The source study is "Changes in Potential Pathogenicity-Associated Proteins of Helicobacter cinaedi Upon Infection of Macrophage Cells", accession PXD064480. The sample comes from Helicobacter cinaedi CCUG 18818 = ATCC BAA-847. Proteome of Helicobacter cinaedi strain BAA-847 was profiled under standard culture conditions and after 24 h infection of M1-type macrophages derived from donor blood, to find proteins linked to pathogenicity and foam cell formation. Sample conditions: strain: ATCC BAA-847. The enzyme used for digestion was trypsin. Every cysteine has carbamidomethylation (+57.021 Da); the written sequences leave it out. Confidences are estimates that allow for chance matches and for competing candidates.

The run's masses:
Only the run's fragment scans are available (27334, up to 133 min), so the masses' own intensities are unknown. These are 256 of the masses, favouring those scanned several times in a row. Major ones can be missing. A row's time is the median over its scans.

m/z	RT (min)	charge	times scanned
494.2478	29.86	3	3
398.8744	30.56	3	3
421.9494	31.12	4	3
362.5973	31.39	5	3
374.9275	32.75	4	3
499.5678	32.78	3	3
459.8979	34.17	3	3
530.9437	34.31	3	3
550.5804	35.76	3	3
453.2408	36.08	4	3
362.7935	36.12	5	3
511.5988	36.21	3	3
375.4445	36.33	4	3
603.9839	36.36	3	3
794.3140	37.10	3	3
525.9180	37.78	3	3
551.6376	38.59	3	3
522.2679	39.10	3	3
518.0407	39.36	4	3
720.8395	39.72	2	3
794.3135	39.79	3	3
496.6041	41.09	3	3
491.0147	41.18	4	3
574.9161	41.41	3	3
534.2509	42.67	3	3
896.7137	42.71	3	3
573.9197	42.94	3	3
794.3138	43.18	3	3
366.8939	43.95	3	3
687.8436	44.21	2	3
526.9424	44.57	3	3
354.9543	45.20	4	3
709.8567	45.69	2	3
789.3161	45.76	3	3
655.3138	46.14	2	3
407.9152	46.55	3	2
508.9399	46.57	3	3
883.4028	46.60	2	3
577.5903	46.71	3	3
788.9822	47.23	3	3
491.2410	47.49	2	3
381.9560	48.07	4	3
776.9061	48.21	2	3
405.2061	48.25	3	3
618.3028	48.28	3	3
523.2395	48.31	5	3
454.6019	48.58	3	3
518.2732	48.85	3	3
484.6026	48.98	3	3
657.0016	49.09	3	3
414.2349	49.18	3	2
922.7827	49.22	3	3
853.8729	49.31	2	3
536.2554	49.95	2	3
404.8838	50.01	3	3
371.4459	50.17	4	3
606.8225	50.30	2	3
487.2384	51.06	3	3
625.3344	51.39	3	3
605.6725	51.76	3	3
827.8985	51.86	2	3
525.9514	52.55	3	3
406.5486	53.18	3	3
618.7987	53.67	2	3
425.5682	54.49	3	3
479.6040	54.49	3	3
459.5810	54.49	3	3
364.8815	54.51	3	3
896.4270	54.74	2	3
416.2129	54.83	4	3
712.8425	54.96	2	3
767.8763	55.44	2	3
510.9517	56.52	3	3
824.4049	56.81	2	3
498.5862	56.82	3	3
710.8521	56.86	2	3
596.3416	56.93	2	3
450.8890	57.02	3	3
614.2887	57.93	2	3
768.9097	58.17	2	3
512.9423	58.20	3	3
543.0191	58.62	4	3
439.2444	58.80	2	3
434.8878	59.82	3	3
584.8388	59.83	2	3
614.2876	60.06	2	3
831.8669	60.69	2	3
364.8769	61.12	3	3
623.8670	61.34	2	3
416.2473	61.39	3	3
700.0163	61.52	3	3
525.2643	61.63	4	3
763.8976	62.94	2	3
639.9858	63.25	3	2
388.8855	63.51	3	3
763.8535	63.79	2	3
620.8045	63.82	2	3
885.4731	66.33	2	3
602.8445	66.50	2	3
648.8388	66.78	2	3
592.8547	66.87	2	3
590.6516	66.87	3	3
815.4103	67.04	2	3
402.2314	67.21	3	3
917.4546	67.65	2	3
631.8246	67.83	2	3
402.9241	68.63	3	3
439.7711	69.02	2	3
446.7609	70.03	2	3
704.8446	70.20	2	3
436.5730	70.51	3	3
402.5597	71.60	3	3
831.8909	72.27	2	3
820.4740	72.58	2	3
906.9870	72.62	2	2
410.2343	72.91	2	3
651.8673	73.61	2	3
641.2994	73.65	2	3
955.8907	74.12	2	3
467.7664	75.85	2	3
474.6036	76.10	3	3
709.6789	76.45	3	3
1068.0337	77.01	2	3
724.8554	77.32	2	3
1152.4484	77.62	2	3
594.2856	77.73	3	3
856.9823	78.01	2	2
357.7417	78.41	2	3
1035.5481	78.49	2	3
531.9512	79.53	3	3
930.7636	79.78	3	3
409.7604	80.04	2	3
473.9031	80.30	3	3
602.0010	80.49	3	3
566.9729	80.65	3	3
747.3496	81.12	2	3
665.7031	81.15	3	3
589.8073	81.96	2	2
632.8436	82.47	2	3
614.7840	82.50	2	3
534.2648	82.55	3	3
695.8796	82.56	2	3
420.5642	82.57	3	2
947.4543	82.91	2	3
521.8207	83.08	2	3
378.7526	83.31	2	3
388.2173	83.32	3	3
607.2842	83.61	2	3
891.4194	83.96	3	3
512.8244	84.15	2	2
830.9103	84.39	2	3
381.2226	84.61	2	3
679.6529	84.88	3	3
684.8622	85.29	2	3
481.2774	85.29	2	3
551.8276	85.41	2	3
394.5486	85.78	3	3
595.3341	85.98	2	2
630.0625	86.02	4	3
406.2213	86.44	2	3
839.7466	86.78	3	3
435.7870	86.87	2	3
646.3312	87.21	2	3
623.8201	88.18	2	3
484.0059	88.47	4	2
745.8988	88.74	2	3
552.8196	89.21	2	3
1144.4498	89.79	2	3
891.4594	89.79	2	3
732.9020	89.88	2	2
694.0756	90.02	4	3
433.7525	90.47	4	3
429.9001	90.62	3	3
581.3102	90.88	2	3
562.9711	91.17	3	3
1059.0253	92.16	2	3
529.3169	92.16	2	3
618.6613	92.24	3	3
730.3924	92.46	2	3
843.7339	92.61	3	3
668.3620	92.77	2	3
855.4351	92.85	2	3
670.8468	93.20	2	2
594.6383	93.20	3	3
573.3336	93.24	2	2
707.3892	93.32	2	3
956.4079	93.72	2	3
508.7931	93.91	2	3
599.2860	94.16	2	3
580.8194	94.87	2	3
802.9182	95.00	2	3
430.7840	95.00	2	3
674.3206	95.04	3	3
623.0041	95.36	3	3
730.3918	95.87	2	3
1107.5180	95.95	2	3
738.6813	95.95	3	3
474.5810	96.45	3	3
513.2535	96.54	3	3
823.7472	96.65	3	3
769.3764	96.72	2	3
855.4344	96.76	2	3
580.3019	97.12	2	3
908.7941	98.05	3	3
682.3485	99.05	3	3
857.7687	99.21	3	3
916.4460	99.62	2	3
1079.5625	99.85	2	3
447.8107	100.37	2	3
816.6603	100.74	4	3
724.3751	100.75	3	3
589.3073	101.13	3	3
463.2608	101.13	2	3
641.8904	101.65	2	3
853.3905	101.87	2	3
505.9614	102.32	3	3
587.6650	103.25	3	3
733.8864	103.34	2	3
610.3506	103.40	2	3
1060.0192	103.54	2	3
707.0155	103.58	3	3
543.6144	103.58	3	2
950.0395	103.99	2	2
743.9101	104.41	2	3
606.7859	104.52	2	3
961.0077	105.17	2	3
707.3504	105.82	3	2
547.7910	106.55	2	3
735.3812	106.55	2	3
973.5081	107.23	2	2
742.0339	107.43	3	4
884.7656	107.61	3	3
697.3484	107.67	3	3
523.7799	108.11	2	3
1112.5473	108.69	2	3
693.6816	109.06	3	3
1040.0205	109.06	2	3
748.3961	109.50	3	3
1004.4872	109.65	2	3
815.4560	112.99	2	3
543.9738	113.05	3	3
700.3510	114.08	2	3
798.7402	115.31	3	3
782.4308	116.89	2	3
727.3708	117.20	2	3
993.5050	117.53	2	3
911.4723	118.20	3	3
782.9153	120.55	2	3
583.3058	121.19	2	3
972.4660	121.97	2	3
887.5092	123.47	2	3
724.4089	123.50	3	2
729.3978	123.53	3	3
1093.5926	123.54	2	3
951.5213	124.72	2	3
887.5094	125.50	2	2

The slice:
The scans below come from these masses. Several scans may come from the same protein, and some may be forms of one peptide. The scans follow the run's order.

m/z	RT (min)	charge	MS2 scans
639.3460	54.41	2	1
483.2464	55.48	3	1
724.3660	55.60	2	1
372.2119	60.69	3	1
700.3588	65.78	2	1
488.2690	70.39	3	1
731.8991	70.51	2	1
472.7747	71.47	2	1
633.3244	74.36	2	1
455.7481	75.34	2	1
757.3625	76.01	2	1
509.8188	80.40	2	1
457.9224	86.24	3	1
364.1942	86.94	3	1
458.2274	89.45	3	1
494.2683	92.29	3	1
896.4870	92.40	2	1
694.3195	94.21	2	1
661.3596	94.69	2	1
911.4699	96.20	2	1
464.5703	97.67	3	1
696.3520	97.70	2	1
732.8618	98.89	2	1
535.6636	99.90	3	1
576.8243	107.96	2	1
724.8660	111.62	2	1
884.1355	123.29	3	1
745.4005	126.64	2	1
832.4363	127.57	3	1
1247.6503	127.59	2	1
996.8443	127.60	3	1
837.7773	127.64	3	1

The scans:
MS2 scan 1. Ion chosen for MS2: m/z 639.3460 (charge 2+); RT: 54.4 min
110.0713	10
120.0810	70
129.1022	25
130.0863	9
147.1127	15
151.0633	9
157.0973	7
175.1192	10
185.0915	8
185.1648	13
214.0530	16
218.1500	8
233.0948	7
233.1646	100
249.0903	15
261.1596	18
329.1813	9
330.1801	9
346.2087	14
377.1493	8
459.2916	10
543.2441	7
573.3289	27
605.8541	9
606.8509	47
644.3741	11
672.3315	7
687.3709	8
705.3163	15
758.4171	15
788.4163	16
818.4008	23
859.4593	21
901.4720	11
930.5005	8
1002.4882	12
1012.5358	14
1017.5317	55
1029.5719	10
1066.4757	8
Candidate: FISATNANIQAK [very strong]
Source protein: Transcriptional activator (flgR, A0AAI8MMB7)
Ions assigned: F immonium (120.08), y(1)-H2O (129.10), y(1)-NH3 (130.09), y(1) (147.11), y(2) (218.15), a(2) (233.16), b(2) (261.16), y(3)-NH3 (329.18), b(3)-H2O (330.18), y(3) (346.21), y(4) (459.29), y(6) (644.37), y(7) (758.42), y(8) (859.46), y(9) (930.50), y(10) (1017.53)

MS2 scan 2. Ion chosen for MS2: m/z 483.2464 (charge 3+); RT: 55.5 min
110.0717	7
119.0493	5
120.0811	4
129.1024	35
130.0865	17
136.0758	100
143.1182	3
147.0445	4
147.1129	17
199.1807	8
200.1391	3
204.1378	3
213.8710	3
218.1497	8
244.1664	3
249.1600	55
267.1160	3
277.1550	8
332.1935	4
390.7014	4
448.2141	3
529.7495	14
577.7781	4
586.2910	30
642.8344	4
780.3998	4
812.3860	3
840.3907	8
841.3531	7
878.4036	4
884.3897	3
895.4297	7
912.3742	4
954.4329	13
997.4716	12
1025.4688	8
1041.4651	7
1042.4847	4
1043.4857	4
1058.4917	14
Candidate: YIIYDRYENAK [very strong]
Source protein: HdrB-like C-terminal domain-containing protein (HCBAA847_0999, A0AAI8MIQ8)
Ions assigned: y(1)-H2O (129.10), y(1)-NH3 (130.09), Y immonium (136.08), y(1) (147.11), y(2)-H2O (200.14), y(2) (218.15), a(2) (249.16), b(2) (277.16), y(3) (332.19), y(6)++ (390.70), y(7)++ (448.21), y(8)++ (529.75), y(9)-NH3++ (577.78), y(9)++ (586.29), y(10)++ (642.83), y(6) (780.40), y(7)-NH3 (878.40), y(7) (895.43), y(8)-NH3 (1041.47), y(8) (1058.49)

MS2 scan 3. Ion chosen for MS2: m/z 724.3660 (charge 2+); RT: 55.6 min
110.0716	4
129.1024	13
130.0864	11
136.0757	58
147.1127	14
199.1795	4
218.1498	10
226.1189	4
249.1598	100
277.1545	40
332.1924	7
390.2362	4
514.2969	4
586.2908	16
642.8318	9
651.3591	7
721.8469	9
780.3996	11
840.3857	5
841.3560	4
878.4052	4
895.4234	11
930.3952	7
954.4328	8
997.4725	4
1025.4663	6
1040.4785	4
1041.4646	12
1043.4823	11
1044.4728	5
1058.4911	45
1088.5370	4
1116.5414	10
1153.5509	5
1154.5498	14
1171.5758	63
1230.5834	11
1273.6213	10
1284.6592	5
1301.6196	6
Same neutral mass as scan 2, in a different charge state and at about the same time. Shared peaks include that scan's y(1), y(2), y(3), y(6), y(7), y(8), y(9)++ and y(10)++.
Candidate: YIIYDRYENAK [very strong]
Source protein: HdrB-like C-terminal domain-containing protein (HCBAA847_0999, A0AAI8MIQ8)
Ions assigned: y(1)-H2O (129.10), y(1)-NH3 (130.09), Y immonium (136.08), y(1) (147.11), y(2) (218.15), a(2) (249.16), b(2) (277.15), y(3) (332.19), b(3) (390.24), y(9)++ (586.29), y(10)++ (642.83), y(6) (780.40), y(7)-NH3 (878.41), y(7) (895.42), y(8)-H2O (1040.48), y(8)-NH3 (1041.46), y(8) (1058.49), a(8) (1088.54), b(8) (1116.54), y(9)-NH3 (1154.55), y(9) (1171.58), b(9) (1230.58), a(10) (1273.62), y(10) (1284.66), b(10) (1301.62)

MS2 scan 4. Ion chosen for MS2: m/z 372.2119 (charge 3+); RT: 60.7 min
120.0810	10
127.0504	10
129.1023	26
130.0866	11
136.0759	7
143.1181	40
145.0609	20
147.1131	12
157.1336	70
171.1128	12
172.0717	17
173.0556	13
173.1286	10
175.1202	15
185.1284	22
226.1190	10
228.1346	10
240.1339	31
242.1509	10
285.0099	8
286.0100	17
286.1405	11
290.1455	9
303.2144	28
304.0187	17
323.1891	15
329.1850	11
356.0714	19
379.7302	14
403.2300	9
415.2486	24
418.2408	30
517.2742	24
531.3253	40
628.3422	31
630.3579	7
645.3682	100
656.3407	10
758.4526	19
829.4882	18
Candidate: no reliable match

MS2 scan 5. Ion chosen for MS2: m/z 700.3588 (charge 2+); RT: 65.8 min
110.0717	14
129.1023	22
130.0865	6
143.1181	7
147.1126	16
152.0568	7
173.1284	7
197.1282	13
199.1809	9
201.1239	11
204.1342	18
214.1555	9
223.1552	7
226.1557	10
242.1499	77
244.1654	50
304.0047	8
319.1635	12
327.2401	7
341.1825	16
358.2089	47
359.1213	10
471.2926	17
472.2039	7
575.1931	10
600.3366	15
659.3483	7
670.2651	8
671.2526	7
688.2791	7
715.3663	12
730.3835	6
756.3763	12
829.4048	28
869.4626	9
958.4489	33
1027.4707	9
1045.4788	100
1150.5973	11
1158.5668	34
Candidate: AGILSENDEINPK [very strong]
Source protein: Transcriptional activator (flgR, A0AAI8MMB7)
Ions assigned: y(1)-H2O (129.10), y(1)-NH3 (130.09), y(1) (147.11), int(LS-CO) (173.13), int(LS) (201.12), a(3) (214.16), y(2)-H2O (226.16), b(3) (242.15), y(2) (244.17), y(3)-NH3 (341.18), y(3) (358.21), int(END) (359.12), y(4) (471.29), int(NDEI) (472.20), y(5) (600.34), y(6) (715.37), y(7) (829.40), y(8) (958.45), y(9)-H2O (1027.47), y(9) (1045.48), y(10) (1158.57)

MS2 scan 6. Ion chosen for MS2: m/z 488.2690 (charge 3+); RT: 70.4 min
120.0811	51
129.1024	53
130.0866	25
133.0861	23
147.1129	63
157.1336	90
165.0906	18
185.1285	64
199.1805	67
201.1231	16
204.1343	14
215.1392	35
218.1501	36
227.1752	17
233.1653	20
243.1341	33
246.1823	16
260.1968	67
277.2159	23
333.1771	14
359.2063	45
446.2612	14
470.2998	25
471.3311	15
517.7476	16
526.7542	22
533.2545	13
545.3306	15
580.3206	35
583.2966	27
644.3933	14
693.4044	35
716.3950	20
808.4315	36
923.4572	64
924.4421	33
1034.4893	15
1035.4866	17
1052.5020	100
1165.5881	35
Candidate: IAIIEDDINYRK [very strong]
Source protein: Transcriptional activator (flgR, A0AAI8MMB7)
Ions assigned: y(1)-H2O (129.10), y(1)-NH3 (130.09), y(1) (147.11), a(2) (157.13), b(2) (185.13), int(II-CO) (199.18), int(IE-CO) (215.14), int(II) (227.18), int(IE) (243.13), y(8)-H2O++ (517.75), y(8)++ (526.75), y(4) (580.32), y(9)++ (583.30), y(5) (693.40), y(6) (808.43), y(7) (923.46), y(8)-H2O (1034.49), y(8)-H2O isotope (1035.49), y(8) (1052.50), y(9) (1165.59)

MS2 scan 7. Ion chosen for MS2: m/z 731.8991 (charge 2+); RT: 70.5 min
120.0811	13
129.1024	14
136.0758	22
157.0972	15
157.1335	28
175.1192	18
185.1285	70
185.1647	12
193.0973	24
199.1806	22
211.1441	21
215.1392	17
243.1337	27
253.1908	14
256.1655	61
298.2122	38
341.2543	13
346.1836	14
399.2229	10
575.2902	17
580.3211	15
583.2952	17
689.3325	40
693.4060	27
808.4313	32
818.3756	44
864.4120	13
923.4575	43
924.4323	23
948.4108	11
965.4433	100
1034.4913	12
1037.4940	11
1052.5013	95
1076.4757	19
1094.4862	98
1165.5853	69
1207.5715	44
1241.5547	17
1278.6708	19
Same neutral mass as scan 6, in a different charge state and at about the same time. The peaks in common include that scan's b(2), y(4), y(5), y(6), y(7), y(8), y(9) and y(9)++.
Candidate: IAIIEDDINYRK [very strong]
Source protein: Transcriptional activator (flgR, A0AAI8MMB7)
Ions assigned: y(1)-H2O (129.10), Y immonium (136.08), a(2) (157.13), b(2) (185.13), b(3) (298.21), y(4) (580.32), y(9)++ (583.30), y(5) (693.41), y(6) (808.43), y(7) (923.46), y(8)-H2O (1034.49), y(8) (1052.50), y(9) (1165.59), y(10) (1278.67)
Another precursor seems to contribute: VGVIEFENTQGNR [z=2] - b(2) (157.10), y(1) (175.12), b(3) (256.17), y(3) (346.18), y(5) (575.29), y(6) (689.33), y(7) (818.38), y(8) (965.44), y(9) (1094.49), y(10) (1207.57)

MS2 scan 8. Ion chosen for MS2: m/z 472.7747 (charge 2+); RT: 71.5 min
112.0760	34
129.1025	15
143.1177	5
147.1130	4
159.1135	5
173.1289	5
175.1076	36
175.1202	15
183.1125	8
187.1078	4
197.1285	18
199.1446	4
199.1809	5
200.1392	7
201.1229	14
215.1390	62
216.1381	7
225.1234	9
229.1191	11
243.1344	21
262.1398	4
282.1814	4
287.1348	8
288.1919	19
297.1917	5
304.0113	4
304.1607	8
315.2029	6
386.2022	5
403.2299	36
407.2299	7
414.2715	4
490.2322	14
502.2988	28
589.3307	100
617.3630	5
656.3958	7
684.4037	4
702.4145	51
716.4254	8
Candidate: ELLSVVER [very strong]
Source protein: Transcriptional activator (flgR, A0AAI8MMB7)
Ions assigned: int(SV-CO) (159.11), int(LS-CO) (173.13), y(1) (175.12), int(LS-H2O) (183.11), int(SV) (187.11), int(VV) (199.14), int(LS) (201.12), a(2) (215.14), b(2)-H2O (225.12), int(VE) (229.12), b(2) (243.13), y(2)-NH3 (287.13), y(2) (304.16), y(3)-NH3 (386.20), y(3) (403.23), y(4) (502.30), y(5) (589.33), y(6)-H2O (684.40), y(6) (702.41)

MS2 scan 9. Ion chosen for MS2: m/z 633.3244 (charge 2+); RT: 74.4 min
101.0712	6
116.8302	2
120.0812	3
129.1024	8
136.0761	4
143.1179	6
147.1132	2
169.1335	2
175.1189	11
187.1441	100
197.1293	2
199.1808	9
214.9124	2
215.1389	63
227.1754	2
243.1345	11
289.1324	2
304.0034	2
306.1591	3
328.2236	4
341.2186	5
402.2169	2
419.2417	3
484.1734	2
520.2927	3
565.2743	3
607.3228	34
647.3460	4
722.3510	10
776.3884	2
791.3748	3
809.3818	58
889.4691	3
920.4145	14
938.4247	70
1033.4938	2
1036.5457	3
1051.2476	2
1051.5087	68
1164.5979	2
Candidate: TLIESDSTLMR [very strong]
Source protein: HdrB-like C-terminal domain-containing protein (HCBAA847_0999, A0AAI8MIQ8)
Ions assigned: y(1) (175.12), a(2) (187.14), b(2)-H2O (197.13), int(LI-CO) (199.18), b(2) (215.14), int(LI) (227.18), int(IE) (243.13), y(2)-NH3 (289.13), y(2) (306.16), b(3) (328.22), y(3)-NH3 (402.22), y(3) (419.24), y(4) (520.29), y(5) (607.32), y(6) (722.35), y(7)-H2O (791.37), y(7) (809.38), y(8)-H2O (920.41), y(8) (938.42), y(9)-H2O (1033.49), y(9) (1051.51), y(10) (1164.60)
Another precursor seems to contribute: SSTDVDEKFLESSGQIR [z=3] - y(6) (647.35), y(7) (776.39), y(8) (889.47), y(9) (1036.55)

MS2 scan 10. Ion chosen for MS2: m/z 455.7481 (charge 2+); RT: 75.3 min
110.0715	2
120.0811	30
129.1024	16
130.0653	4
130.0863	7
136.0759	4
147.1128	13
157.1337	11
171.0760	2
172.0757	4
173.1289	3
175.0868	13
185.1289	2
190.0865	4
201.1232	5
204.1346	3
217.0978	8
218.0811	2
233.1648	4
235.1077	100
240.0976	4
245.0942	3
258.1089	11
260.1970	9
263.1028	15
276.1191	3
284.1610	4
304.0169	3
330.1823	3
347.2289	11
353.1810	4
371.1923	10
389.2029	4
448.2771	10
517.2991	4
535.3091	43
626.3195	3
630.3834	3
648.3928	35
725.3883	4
Candidate: DFISTSLK [very strong]
Source protein: Transcriptional activator (flgR, A0AAI8MMB7)
Ions assigned: F immonium (120.08), y(1)-H2O (129.10), y(1)-NH3 (130.09), y(1) (147.11), int(IS-CO) (173.13), int(IS) (201.12), a(2) (235.11), b(2)-H2O (245.09), int(STS-H2O) (258.11), y(2) (260.20), b(2) (263.10), int(STS) (276.12), y(3) (347.23), int(ISTS) (389.20), y(4) (448.28), y(5)-H2O (517.30), y(5) (535.31), y(6)-H2O (630.38), y(6) (648.39)

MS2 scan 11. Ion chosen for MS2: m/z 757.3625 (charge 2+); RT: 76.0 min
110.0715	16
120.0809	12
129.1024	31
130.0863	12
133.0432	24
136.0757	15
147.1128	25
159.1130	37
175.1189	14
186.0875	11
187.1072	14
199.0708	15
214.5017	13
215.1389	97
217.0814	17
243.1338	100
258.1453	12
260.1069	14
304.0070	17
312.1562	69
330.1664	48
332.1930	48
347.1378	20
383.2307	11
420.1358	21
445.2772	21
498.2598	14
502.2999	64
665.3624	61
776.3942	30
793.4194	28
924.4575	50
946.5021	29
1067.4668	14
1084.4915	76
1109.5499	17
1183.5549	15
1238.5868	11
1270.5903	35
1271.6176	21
Candidate: LESVCMQYGLGQK selected as M+1 [very strong]
Source protein: Transcriptional activator (flgR, A0AAI8MMB7)
Ions assigned: y(1)-H2O (129.10), y(1)-NH3 (130.09), C(cam) immonium (133.04), Y immonium (136.08), y(1) (147.11), int(SV-CO) (159.11), int(GQ) (186.09), int(SV) (187.11), int(ES-H2O) (199.07), a(2) (215.14), int(ES) (217.08), b(2) (243.13), y(2)-NH3 (258.15), int(VC) (260.11), b(3)-H2O (312.16), b(3) (330.17), y(3) (332.19), int(SVC) (347.14), int(CMQ) (420.14), y(4) (445.28), y(5) (502.30), y(6) (665.36), y(7)-NH3 (776.39), y(7) (793.42), y(8) (924.46), y(9)-NH3 (1067.47), y(9) (1084.49), y(10) (1183.55), y(11) (1270.59)

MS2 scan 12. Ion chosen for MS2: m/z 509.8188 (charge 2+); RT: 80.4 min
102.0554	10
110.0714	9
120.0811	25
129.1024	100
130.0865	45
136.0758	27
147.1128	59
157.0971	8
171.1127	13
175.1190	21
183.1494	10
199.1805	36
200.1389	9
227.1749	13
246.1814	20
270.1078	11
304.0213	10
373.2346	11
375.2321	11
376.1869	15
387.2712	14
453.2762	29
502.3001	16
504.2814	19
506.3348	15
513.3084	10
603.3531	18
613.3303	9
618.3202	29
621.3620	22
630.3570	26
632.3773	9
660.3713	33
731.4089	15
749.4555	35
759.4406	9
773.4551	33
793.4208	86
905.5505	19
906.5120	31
Candidate: LGVKDFLVK [very strong]
Source protein: Transcriptional activator (flgR, A0AAI8MMB7)
Ions assigned: F immonium (120.08), y(1)-H2O (129.10), y(1)-NH3 (130.09), y(1) (147.11), int(GV) (157.10), b(2) (171.11), y(2) (246.18), y(6)++ (375.23), int(DFL) (376.19), y(8)++ (453.28), int(KDFL) (504.28), y(4) (506.33), b(5) (513.31), y(5)-H2O (603.35), y(5) (621.36), a(6) (632.38), b(6) (660.37), y(6) (749.46), b(7) (773.46), y(8) (905.55)
Another precursor seems to contribute: ILYQDLVR [z=2] - y(1) (175.12), b(2) (227.17), y(3) (387.27), y(4) (502.30), y(5) (630.36), y(6) (793.42)

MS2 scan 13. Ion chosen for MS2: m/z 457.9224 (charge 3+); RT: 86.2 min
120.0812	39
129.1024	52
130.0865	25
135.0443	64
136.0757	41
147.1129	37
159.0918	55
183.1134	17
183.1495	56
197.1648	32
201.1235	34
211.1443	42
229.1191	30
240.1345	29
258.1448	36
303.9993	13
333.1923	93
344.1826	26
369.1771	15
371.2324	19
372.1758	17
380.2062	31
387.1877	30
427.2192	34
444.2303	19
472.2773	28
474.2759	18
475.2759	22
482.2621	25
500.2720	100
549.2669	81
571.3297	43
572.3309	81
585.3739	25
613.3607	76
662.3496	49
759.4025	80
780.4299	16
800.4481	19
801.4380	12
Candidate: KEEILPLSEWK [very strong]
Source protein: Transcriptional activator (flgR, A0AAI8MMB7)
Ions assigned: y(1)-H2O (129.10), y(1)-NH3 (130.09), y(1) (147.11), W immonium (159.09), int(LS-H2O) (183.11), int(LP-CO) (183.15), int(LS) (201.12), int(LP) (211.14), b(2)-H2O (240.13), b(2) (258.14), y(2) (333.19), b(3)-H2O (369.18), int(EEI) (372.18), y(6)++ (380.21), b(3) (387.19), int(PLSE) (427.22), a(4) (472.28), b(4)-H2O (482.26), b(4) (500.27), y(4) (549.27), b(5) (613.36), y(5) (662.35), y(6) (759.40)

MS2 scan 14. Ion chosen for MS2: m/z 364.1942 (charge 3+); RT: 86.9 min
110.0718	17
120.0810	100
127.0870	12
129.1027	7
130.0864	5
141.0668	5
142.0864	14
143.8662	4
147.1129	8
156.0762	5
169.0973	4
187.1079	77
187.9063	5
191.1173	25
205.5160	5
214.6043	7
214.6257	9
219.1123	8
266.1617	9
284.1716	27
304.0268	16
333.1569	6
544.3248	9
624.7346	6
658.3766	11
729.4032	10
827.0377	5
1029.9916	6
Candidate: DVFANFIHK [very strong]
Source protein: Transcriptional activator (flgR, A0AAI8MMB7)
Ions assigned: H immonium (110.07), F immonium (120.08), y(1)-H2O (129.10), y(1)-NH3 (130.09), y(1) (147.11), a(2) (187.11), int(FA-CO) (191.12), int(FA) (219.11), y(2)-H2O (266.16), y(2) (284.17), int(FAN) (333.16), y(4) (544.32), y(6) (729.40)

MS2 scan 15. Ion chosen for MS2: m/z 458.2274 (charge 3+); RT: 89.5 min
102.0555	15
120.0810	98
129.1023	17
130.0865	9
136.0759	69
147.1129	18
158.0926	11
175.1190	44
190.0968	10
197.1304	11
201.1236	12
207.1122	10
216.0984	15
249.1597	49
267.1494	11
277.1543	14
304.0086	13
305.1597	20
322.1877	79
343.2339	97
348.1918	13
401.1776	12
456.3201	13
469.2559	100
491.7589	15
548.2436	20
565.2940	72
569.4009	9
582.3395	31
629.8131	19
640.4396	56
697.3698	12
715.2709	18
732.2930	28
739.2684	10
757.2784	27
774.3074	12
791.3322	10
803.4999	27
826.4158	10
Candidate: NEFREDLFFR [very strong]
Source protein: Transcriptional activator (flgR, A0AAI8MMB7)
Ions assigned: E immonium (102.06), F immonium (120.08), y(1)-NH3 (158.09), y(1) (175.12), a(2) (216.10), y(2)-NH3 (305.16), y(2) (322.19), int(RED) (401.18), y(3) (469.26), y(7)++ (491.76), int(FRED) (548.24), y(8)++ (565.29), y(4) (582.34), y(9)++ (629.81), y(5) (697.37), b(6)-NH3 (774.31), b(6) (791.33), y(6) (826.42)
Another precursor seems to contribute: IYALLPVK [z=2] - y(1) (147.11), b(2) (277.15), y(3) (343.23), b(3) (348.19), y(4) (456.32), y(5) (569.40), y(6) (640.44), y(7) (803.50)

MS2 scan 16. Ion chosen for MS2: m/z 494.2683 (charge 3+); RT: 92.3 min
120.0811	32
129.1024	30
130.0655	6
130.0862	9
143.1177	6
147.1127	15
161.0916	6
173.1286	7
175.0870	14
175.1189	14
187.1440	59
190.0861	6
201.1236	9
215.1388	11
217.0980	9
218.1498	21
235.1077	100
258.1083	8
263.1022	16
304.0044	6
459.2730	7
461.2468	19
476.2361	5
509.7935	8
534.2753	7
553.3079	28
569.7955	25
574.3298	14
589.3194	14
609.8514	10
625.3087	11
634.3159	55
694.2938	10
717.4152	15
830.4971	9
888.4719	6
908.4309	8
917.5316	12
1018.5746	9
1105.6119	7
Against scan 10, this peptide measures about 570.30 Da heavier. Shared peaks include scan 10's b(2) and y(1). Moved by the same mass: scan 10's y(2) to 830.50 (y(7) here), y(3) to 917.53 (y(8) here), y(4) to 1018.57 (y(9) here), y(5) to 1105.61 (y(10) here).
Candidate: DFISTSLKLEEAK [very strong]
Source protein: Transcriptional activator (flgR, A0AAI8MMB7)
Ions assigned: F immonium (120.08), y(1)-H2O (129.10), y(1)-NH3 (130.09), y(1) (147.11), y(2)-NH3 (201.12), y(2) (218.15), a(2) (235.11), b(2) (263.10), y(8)++ (459.27), y(4) (476.24), y(9)++ (509.79), y(10)++ (553.31), y(5) (589.32), y(11)++ (609.85), y(6) (717.42), y(7) (830.50), y(8) (917.53), y(9) (1018.57), y(10) (1105.61)

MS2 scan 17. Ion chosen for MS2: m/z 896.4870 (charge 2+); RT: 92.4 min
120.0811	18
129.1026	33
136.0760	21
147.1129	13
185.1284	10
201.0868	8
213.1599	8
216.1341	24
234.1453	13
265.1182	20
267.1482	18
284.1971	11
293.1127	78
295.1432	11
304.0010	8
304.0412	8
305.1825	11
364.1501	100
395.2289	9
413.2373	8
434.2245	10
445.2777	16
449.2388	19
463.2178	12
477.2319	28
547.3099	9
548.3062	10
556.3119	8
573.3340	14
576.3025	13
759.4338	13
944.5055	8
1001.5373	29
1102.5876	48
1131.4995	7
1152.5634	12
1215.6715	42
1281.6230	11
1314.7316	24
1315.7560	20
Candidate: YEAIVITGNASVQNAIK selected as M+1 [very strong]
Source protein: Transcriptional activator (flgR, A0AAI8MMB7)
Ions assigned: y(1)-H2O (129.10), Y immonium (136.08), y(1) (147.11), int(AI) (185.13), int(EA) (201.09), int(IV) (213.16), a(2) (265.12), int(AIV) (284.20), b(2) (293.11), b(3) (364.15), int(EAIV) (413.24), y(4) (445.28), a(4) (449.24), b(4) (477.23), a(5) (548.31), y(5)-NH3 (556.31), y(5) (573.33), b(5) (576.30), y(7) (759.43), y(9) (944.51), y(10) (1001.54), y(11) (1102.59), y(12) (1215.67), y(13) (1314.73)

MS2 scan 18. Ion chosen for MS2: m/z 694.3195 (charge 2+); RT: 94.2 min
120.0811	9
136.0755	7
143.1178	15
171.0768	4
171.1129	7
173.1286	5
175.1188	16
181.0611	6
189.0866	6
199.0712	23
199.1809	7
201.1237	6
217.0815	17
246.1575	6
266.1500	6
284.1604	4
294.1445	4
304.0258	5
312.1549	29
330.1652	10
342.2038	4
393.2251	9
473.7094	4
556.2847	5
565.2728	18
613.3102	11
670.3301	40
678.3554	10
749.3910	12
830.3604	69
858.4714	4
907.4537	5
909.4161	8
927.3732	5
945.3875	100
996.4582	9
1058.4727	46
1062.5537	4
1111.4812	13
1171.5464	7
Candidate: ESLLDCGGYFAR [very strong]
Source protein: HdrB-like C-terminal domain-containing protein (HCBAA847_0999, A0AAI8MIQ8)
Ions assigned: F immonium (120.08), Y immonium (136.08), int(SL-CO) (173.13), y(1) (175.12), a(2) (189.09), b(2)-H2O (199.07), int(SL) (201.12), b(2) (217.08), y(2) (246.16), b(3)-H2O (312.15), b(3) (330.17), int(LLD) (342.20), y(3) (393.23), y(4) (556.28), y(5) (613.31), y(6) (670.33), y(7) (830.36), y(8)-H2O (927.37), y(8) (945.39), y(9) (1058.47), y(10) (1171.55)

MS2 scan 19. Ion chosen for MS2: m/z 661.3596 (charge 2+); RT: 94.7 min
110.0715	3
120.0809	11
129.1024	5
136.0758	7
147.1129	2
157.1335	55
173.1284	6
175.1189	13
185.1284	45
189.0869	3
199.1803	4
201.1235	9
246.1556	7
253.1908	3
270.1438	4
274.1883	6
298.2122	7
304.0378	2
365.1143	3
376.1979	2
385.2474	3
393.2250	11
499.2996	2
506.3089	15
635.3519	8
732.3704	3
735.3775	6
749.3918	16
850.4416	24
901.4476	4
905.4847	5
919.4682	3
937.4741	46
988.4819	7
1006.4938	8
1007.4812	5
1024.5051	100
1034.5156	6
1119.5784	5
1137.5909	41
Candidate: ALLSSTNELFAR [very strong]
Source protein: HdrB-like C-terminal domain-containing protein (HCBAA847_0999, A0AAI8MIQ8)
Ions assigned: F immonium (120.08), a(2) (157.13), int(LS-CO) (173.13), y(1) (175.12), b(2) (185.13), int(ST) (189.09), int(LS) (201.12), y(2) (246.16), b(3) (298.21), y(3)-NH3 (376.20), b(4) (385.25), y(3) (393.23), y(4) (506.31), y(5) (635.35), y(6)-NH3 (732.37), y(6) (749.39), y(7) (850.44), y(8)-H2O (919.47), y(8) (937.47), y(9)-H2O (1006.49), y(9)-NH3 (1007.48), y(9) (1024.51), y(10)-H2O (1119.58), y(10) (1137.59)

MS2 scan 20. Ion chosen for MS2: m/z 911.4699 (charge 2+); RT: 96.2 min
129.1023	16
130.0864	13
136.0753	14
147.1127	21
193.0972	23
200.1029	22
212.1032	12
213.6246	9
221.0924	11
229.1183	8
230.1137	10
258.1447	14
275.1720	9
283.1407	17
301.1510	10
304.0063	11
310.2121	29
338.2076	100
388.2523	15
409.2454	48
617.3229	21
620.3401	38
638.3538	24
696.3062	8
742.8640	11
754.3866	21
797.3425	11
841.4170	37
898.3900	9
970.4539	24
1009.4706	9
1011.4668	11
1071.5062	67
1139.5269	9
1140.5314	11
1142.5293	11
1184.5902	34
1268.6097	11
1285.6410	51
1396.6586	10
Candidate: [Gln->pyro-Glu]-QLIAQTLTESHNDLQK [very strong]
Source protein: Transcriptional activator (flgR, A0AAI8MMB7)
Ions assigned: y(1)-H2O (129.10), y(1)-NH3 (130.09), y(1) (147.11), int(AQ) (200.10), int(QT-H2O) (212.10), int(DL) (229.12), int(QT) (230.11), y(2)-NH3 (258.14), y(2) (275.17), int(AQT-H2O) (283.14), int(AQT) (301.15), a(3) (310.21), b(3) (338.21), y(3) (388.25), b(4) (409.25), y(5) (617.32), b(6)-H2O (620.34), b(6) (638.35), y(13)++ (742.86), y(6) (754.39), y(7) (841.42), y(8) (970.45), y(9) (1071.51), y(10) (1184.59), y(11)-NH3 (1268.61), y(11) (1285.64), y(12)-NH3 (1396.66)

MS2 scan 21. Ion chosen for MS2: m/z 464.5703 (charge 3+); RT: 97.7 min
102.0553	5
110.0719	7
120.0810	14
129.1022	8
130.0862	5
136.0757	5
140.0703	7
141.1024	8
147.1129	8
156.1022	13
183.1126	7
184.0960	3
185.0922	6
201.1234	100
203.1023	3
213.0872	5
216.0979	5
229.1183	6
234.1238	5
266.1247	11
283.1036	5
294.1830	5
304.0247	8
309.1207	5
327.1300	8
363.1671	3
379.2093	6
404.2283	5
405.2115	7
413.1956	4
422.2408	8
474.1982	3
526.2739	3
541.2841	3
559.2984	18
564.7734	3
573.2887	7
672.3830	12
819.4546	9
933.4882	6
Candidate: DIETNFLHQFK [very strong]
Source protein: HdrB-like C-terminal domain-containing protein (HCBAA847_0999, A0AAI8MIQ8)
Ions assigned: E immonium (102.06), H immonium (110.07), F immonium (120.08), y(1)-H2O (129.10), y(1)-NH3 (130.09), y(1) (147.11), a(2) (201.12), int(TN) (216.10), b(2) (229.12), int(HQ) (266.12), y(2) (294.18), int(TNF) (363.17), int(LHQ) (379.21), y(3)-H2O (404.23), y(3)-NH3 (405.21), int(HQF) (413.20), y(3) (422.24), int(FLHQ) (526.27), y(4) (559.30), y(9)-H2O++ (573.29), y(5) (672.38), y(6) (819.45), y(7) (933.49)

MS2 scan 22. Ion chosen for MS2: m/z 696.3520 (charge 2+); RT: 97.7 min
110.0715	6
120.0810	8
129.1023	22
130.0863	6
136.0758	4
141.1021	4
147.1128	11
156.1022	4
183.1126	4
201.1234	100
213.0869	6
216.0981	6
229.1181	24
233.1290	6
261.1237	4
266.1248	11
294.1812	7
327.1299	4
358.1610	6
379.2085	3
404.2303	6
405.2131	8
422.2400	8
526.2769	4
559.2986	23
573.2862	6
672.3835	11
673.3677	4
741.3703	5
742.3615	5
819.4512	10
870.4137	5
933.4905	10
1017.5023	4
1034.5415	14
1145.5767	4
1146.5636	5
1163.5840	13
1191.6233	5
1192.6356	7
The same neutral mass as scan 21, at another charge and at about the same time. Recurring here: scan 21's b(2), y(1), y(2), y(3), y(4), y(5), y(6) and y(7).
Candidate: DIETNFLHQFK [very strong]
Source protein: HdrB-like C-terminal domain-containing protein (HCBAA847_0999, A0AAI8MIQ8)
Ions assigned: H immonium (110.07), F immonium (120.08), y(1)-H2O (129.10), y(1)-NH3 (130.09), y(1) (147.11), a(2) (201.12), int(TN) (216.10), b(2) (229.12), int(HQ) (266.12), y(2) (294.18), b(3) (358.16), int(LHQ) (379.21), y(3)-H2O (404.23), y(3)-NH3 (405.21), y(3) (422.24), int(FLHQ) (526.28), y(4) (559.30), y(9)-H2O++ (573.29), y(5) (672.38), y(6) (819.45), y(7) (933.49), y(8) (1034.54), y(9)-H2O (1145.58), y(9)-NH3 (1146.56), y(9) (1163.58)

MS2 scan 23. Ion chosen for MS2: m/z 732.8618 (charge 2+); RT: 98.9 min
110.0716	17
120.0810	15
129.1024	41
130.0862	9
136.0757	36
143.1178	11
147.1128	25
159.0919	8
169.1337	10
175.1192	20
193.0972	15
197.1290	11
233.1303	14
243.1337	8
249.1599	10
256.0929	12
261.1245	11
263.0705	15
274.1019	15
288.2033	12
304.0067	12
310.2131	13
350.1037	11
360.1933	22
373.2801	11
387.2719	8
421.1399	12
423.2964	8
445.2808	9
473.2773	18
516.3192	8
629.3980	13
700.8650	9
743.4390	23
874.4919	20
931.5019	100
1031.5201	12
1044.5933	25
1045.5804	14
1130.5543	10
Candidate: ASDM[Oxidation]LGMNIEVLR [very strong]
Source protein: Transcriptional activator (flgR, A0AAI8MMB7)
Ions assigned: y(1) (175.12), b(3)-H2O (256.09), b(3) (274.10), y(2) (288.20), int(SDM[Oxidation]) (350.10), y(3) (387.27), b(4) (421.14), y(4) (516.32), y(5) (629.40), prec-CH4SO++ (700.87), y(6) (743.44), y(7) (874.49), y(8) (931.50), y(9) (1044.59)

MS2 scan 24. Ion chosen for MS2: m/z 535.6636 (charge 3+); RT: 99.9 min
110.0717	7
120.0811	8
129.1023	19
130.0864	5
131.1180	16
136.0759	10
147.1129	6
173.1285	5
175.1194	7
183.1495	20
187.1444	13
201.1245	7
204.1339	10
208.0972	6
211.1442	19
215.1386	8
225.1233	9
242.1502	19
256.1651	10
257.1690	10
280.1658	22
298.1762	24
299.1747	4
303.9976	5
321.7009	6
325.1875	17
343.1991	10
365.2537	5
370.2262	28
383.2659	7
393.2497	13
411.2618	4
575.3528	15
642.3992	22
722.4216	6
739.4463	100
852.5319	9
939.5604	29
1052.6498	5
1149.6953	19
Candidate: LQTIPLSIPPLKER [very strong]
Source protein: Transcriptional activator (flgR, A0AAI8MMB7)
Ions assigned: int(LS-CO) (173.13), y(1) (175.12), int(IP-CO) (183.15), int(TI-CO) (187.14), int(LS) (201.12), int(IP) (211.14), int(TI) (215.14), b(2)-NH3 (225.12), b(2) (242.15), int(PLS-H2O) (280.17), int(PLS) (298.18), y(5)++ (321.70), b(3)-H2O (325.19), b(3) (343.20), y(6)++ (370.23), int(IPLS) (411.26), y(10)++ (575.35), y(5) (642.40), y(6)-NH3 (722.42), y(6) (739.45), y(7) (852.53), y(8) (939.56), y(9) (1052.65), y(10) (1149.70)

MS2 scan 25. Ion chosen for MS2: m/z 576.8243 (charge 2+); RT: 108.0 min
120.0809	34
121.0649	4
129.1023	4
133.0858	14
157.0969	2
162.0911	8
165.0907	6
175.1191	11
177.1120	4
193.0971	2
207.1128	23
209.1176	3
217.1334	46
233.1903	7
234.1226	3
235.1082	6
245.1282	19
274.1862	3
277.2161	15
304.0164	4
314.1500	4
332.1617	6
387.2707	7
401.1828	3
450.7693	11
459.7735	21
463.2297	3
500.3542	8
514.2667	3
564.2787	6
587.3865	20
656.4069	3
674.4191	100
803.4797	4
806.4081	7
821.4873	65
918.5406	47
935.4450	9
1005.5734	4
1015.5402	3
Candidate: FSPFSSIIVR [very strong]
Source protein: HdrB-like C-terminal domain-containing protein (HCBAA847_0999, A0AAI8MIQ8)
Ions assigned: F immonium (120.08), y(1) (175.12), a(2) (207.11), int(PF-CO) (217.13), b(2) (235.11), int(PF) (245.13), y(2) (274.19), b(3)-H2O (314.15), b(3) (332.16), y(3) (387.27), y(8)-H2O++ (450.77), y(8)++ (459.77), y(4) (500.35), y(5) (587.39), y(6)-H2O (656.41), y(6) (674.42), y(7)-H2O (803.48), y(7) (821.49), y(8) (918.54), y(9) (1005.57)

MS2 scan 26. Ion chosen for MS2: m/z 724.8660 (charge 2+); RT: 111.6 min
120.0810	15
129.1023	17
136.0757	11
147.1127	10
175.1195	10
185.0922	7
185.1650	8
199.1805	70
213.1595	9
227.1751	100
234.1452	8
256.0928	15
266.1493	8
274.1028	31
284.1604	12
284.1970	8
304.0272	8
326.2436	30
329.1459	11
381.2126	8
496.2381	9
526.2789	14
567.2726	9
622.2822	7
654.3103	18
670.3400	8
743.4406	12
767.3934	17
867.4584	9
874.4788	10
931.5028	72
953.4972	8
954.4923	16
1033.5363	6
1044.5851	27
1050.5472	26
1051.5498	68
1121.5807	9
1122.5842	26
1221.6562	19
Against scan 23, the neutral mass is about 15.99 Da lighter. The peaks in common include scan 23's b(3), y(1), y(6), y(7), y(8) and y(9).
Candidate: ASDMLGMNIEVLR [very strong]
Source protein: Transcriptional activator (flgR, A0AAI8MMB7)
Ions assigned: y(1) (175.12), b(3)-H2O (256.09), b(3) (274.10), y(6) (743.44), y(7) (874.48), y(8) (931.50), y(9) (1044.59)
Another precursor seems to contribute: ILVAPSVLSADFSK [z=2] - y(1) (147.11), b(2) (227.18), y(2) (234.15), b(3) (326.24), y(3) (381.21), y(4) (496.24), y(5) (567.27), y(6) (654.31), y(7) (767.39), y(9) (953.50), y(10) (1050.55), y(11) (1121.58)

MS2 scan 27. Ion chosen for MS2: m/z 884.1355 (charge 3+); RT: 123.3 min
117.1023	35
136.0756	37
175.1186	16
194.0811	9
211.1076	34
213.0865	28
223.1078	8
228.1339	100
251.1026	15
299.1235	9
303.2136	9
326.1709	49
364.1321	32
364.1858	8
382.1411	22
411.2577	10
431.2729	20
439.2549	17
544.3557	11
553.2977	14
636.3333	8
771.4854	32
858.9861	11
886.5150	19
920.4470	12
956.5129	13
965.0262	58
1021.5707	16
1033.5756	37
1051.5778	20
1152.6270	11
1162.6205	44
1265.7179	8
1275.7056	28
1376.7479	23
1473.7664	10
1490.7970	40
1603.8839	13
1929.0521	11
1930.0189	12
Candidate: VQMSYLPDLLNTLEFDNLIQKR [very strong]
Source protein: HdrB-like C-terminal domain-containing protein (HCBAA847_0999, A0AAI8MIQ8)
Ions assigned: Y immonium (136.08), y(1) (175.12), b(2)-NH3 (211.11), int(PD) (213.09), int(SY-CO) (223.11), b(2) (228.13), int(SY) (251.10), y(2) (303.21), int(LPD) (326.17), int(MSY-H2O) (364.13), int(SYL) (364.19), int(MSY) (382.14), y(3) (431.27), int(LPDL) (439.25), y(4) (544.36), int(PDLLN) (553.30), y(6) (771.49), y(14)++ (858.99), y(7) (886.52), y(16)-NH3++ (956.51), y(16)++ (965.03), y(17)++ (1021.57), y(8) (1033.58), y(9) (1162.62), y(10) (1275.71), y(11) (1376.75), y(12)-NH3 (1473.77), y(12) (1490.80), y(13) (1603.88), y(16) (1929.05)

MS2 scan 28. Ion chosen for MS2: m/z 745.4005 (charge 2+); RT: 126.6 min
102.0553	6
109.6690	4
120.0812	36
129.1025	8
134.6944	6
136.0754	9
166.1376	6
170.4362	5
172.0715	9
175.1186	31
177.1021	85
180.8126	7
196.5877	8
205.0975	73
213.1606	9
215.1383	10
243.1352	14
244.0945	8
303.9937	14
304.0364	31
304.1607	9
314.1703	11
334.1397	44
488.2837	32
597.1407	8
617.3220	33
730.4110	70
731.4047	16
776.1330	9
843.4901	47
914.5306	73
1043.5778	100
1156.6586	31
Candidate: GFEIEALIEAIER [very strong]
Source protein: Transcriptional activator (flgR, A0AAI8MMB7)
Ions assigned: E immonium (102.06), F immonium (120.08), y(1) (175.12), a(2) (177.10), b(2) (205.10), int(EI-CO) (215.14), int(EI) (243.14), y(2) (304.16), int(IEA) (314.17), b(3) (334.14), y(4) (488.28), y(5) (617.32), y(6) (730.41), y(7) (843.49), y(8) (914.53), y(9) (1043.58), y(10) (1156.66)

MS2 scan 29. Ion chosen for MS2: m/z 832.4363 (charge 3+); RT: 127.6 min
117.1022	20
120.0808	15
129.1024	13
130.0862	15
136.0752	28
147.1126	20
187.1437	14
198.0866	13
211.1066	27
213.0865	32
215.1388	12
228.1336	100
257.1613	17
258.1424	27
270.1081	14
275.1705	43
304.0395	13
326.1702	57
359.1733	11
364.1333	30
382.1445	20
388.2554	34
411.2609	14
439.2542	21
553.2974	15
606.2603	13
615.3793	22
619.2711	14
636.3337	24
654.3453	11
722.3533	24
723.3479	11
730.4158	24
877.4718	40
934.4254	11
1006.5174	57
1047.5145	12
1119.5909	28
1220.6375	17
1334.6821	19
Candidate: VQMSYLPDLLNTLEFDNLIQK selected as M+1 [very strong]
Source protein: HdrB-like C-terminal domain-containing protein (HCBAA847_0999, A0AAI8MIQ8)
Ions assigned: F immonium (120.08), y(1)-H2O (129.10), y(1)-NH3 (130.09), Y immonium (136.08), y(1) (147.11), int(TL-CO) (187.14), b(2)-NH3 (211.11), int(PD) (213.09), int(TL) (215.14), b(2) (228.13), y(2)-H2O (257.16), y(2)-NH3 (258.14), y(2) (275.17), int(LPD) (326.17), b(3) (359.17), int(MSY-H2O) (364.13), int(MSY) (382.14), y(3) (388.26), int(LPDL) (439.25), int(PDLLN) (553.30), y(5) (615.38), int(PDLLNT) (654.35), b(6) (722.35), y(6) (730.42), y(7) (877.47), b(8) (934.43), y(8) (1006.52), b(9) (1047.51), y(9) (1119.59), y(10) (1220.64), y(11) (1334.68)

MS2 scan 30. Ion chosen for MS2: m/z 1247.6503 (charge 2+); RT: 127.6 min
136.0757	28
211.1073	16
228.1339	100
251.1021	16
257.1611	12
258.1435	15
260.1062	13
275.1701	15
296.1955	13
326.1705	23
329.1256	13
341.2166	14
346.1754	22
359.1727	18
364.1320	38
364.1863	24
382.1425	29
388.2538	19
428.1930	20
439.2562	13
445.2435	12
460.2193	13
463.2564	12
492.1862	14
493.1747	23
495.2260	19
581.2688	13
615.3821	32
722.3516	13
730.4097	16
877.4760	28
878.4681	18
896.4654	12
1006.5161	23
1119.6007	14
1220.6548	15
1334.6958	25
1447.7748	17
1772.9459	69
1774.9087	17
Against scan 27, this peptide measures about 156.10 Da lighter. Recurring here: scan 27's b(2). Moved by the same mass: scan 27's y(3) to 275.17 (y(2) here), y(4) to 388.25 (y(3) here), y(6) to 615.38 (y(5) here), y(7) to 730.41 (y(6) here), y(8) to 877.48 (y(7) here).
Candidate: VQMSYLPDLLNTLEFDNLIQK [very strong]
Source protein: HdrB-like C-terminal domain-containing protein (HCBAA847_0999, A0AAI8MIQ8)
Ions assigned: Y immonium (136.08), b(2)-NH3 (211.11), b(2) (228.13), int(SY) (251.10), y(2)-H2O (257.16), y(2)-NH3 (258.14), int(QM) (260.11), y(2) (275.17), int(LPD) (326.17), int(LLN) (341.22), int(SYL-H2O) (346.18), b(3) (359.17), int(MSY-H2O) (364.13), int(SYL) (364.19), int(MSY) (382.14), y(3) (388.25), b(4)-H2O (428.19), int(LPDL) (439.26), int(MSYL) (495.23), y(5) (615.38), b(6) (722.35), y(6) (730.41), y(7) (877.48), y(15)-NH3++ (878.47), y(8) (1006.52), y(9) (1119.60), y(10) (1220.65), y(11) (1334.70), y(12) (1447.77), y(15) (1772.95)

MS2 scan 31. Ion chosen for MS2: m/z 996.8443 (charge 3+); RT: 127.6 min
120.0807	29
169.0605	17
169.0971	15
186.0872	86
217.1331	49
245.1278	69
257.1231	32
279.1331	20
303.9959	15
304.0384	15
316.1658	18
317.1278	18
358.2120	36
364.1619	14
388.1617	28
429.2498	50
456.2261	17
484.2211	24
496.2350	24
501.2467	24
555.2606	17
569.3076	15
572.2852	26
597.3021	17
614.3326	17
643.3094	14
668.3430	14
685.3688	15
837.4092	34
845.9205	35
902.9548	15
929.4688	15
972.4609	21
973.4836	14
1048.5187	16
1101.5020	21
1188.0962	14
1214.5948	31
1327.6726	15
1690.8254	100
Candidate: ANAPFIAINMAAIPEHLLESELFGYEK [very strong]
Source protein: Transcriptional activator (flgR, A0AAI8MMB7)
Ions assigned: F immonium (120.08), b(2)-NH3 (169.06), int(AP) (169.10), b(2) (186.09), int(PF-CO) (217.13), int(PF) (245.13), b(3) (257.12), int(APF) (316.17), int(NMA) (317.13), int(PFI) (358.21), int(PEH) (364.16), int(NMAA) (388.16), int(APFI) (429.25), b(5)-NH3 (484.22), y(4) (496.24), b(5) (501.25), b(6)-NH3 (597.30), b(6) (614.33), y(5) (643.31), b(7)-NH3 (668.34), b(7) (685.37), y(14)-NH3++ (837.41), y(14)++ (845.92), y(16)-NH3++ (929.47), y(8) (972.46), y(17)++ (973.48), y(9) (1101.50), y(21)++ (1188.10), y(10) (1214.59), y(11) (1327.67), y(14) (1690.83)

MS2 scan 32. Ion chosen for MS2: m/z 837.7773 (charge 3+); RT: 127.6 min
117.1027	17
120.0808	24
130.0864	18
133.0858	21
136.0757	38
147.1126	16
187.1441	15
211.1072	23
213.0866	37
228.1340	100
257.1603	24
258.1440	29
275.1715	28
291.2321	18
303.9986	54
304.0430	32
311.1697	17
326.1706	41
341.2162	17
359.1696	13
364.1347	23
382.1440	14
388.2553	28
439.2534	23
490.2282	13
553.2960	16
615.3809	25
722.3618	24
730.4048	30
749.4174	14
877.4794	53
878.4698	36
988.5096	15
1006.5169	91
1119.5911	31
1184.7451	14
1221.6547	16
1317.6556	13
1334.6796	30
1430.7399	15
Candidate: VQM[Oxidation]SYLPDLLNTLEFDNLIQK selected as M+1 [strong]
Source protein: HdrB-like C-terminal domain-containing protein (HCBAA847_0999, A0AAI8MIQ8)
Ions assigned: F immonium (120.08), y(1)-NH3 (130.09), Y immonium (136.08), y(1) (147.11), b(2)-NH3 (211.11), int(PD) (213.09), b(2) (228.13), y(2)-H2O (257.16), y(2)-NH3 (258.14), y(2) (275.17), b(3)-CH4SO (311.17), int(LPD) (326.17), int(LLN) (341.22), y(3) (388.26), int(LPDL) (439.25), int(FDNL) (490.23), int(PDLLN) (553.30), y(5) (615.38), y(6) (730.40), y(7) (877.48), y(15)-NH3++ (878.47), y(8)-H2O (988.51), y(8) (1006.52), y(9) (1119.59), y(11)-NH3 (1317.66), y(11) (1334.68), y(12)-NH3 (1430.74)

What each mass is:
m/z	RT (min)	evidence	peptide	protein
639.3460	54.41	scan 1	FISATNANIQAK	flgR
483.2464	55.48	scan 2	YIIYDRYENAK	HdrB-like C-terminal domain-containing protein (A0AAI8MIQ8)
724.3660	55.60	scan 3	YIIYDRYENAK	HdrB-like C-terminal domain-containing protein (A0AAI8MIQ8)
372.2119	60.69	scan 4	no label	-
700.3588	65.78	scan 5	AGILSENDEINPK	flgR
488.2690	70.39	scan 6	IAIIEDDINYRK	flgR
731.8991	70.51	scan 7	IAIIEDDINYRK	flgR
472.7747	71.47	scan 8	ELLSVVER	flgR
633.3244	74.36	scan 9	TLIESDSTLMR	HdrB-like C-terminal domain-containing protein (A0AAI8MIQ8)
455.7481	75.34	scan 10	DFISTSLK	flgR
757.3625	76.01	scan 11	LESVCMQYGLGQK selected as M+1	flgR
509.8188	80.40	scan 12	LGVKDFLVK	flgR
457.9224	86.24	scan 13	KEEILPLSEWK	flgR
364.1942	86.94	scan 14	DVFANFIHK	flgR
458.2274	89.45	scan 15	NEFREDLFFR	flgR
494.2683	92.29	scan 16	DFISTSLKLEEAK	flgR
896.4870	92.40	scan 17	YEAIVITGNASVQNAIK selected as M+1	flgR
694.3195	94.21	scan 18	ESLLDCGGYFAR	HdrB-like C-terminal domain-containing protein (A0AAI8MIQ8)
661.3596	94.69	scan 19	ALLSSTNELFAR	HdrB-like C-terminal domain-containing protein (A0AAI8MIQ8)
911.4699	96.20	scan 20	[Gln->pyro-Glu]-QLIAQTLTESHNDLQK	flgR
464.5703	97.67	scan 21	DIETNFLHQFK	HdrB-like C-terminal domain-containing protein (A0AAI8MIQ8)
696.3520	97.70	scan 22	DIETNFLHQFK	HdrB-like C-terminal domain-containing protein (A0AAI8MIQ8)
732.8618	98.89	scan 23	ASDM[Oxidation]LGMNIEVLR	flgR
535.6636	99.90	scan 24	LQTIPLSIPPLKER	flgR
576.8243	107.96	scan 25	FSPFSSIIVR	HdrB-like C-terminal domain-containing protein (A0AAI8MIQ8)
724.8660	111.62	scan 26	ASDMLGMNIEVLR	flgR
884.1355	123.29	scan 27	VQMSYLPDLLNTLEFDNLIQKR	HdrB-like C-terminal domain-containing protein (A0AAI8MIQ8)
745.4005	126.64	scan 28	GFEIEALIEAIER	flgR
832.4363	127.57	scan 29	VQMSYLPDLLNTLEFDNLIQK selected as M+1	HdrB-like C-terminal domain-containing protein (A0AAI8MIQ8)
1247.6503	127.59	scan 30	VQMSYLPDLLNTLEFDNLIQK	HdrB-like C-terminal domain-containing protein (A0AAI8MIQ8)
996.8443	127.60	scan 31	ANAPFIAINMAAIPEHLLESELFGYEK	flgR
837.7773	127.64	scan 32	VQM[Oxidation]SYLPDLLNTLEFDNLIQK selected as M+1	HdrB-like C-terminal domain-containing protein (A0AAI8MIQ8)

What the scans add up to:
- Scans 1, 5, 6, 7, 8, 10, 11, 12, 13, 14, 15, 16, 17, 20, 23, 24, 26, 28 and 31: 17 peptides of Transcriptional activator (flgR, A0AAI8MMB7). These scans cover residues 3-14, 70-86, 90-111, 140-152, 176-184, 189-215, 277-288, 292-339, 360-380 and 407-435 of its 443 residues.
- Scans 2, 3, 9, 18, 19, 21, 22, 25, 27, 29, 30 and 32: 8 peptides of HdrB-like C-terminal domain-containing protein (HCBAA847_0999, A0AAI8MIQ8). These scans cover residues 3-25, 35-46, 87-108 and 115-146 of its 271 residues.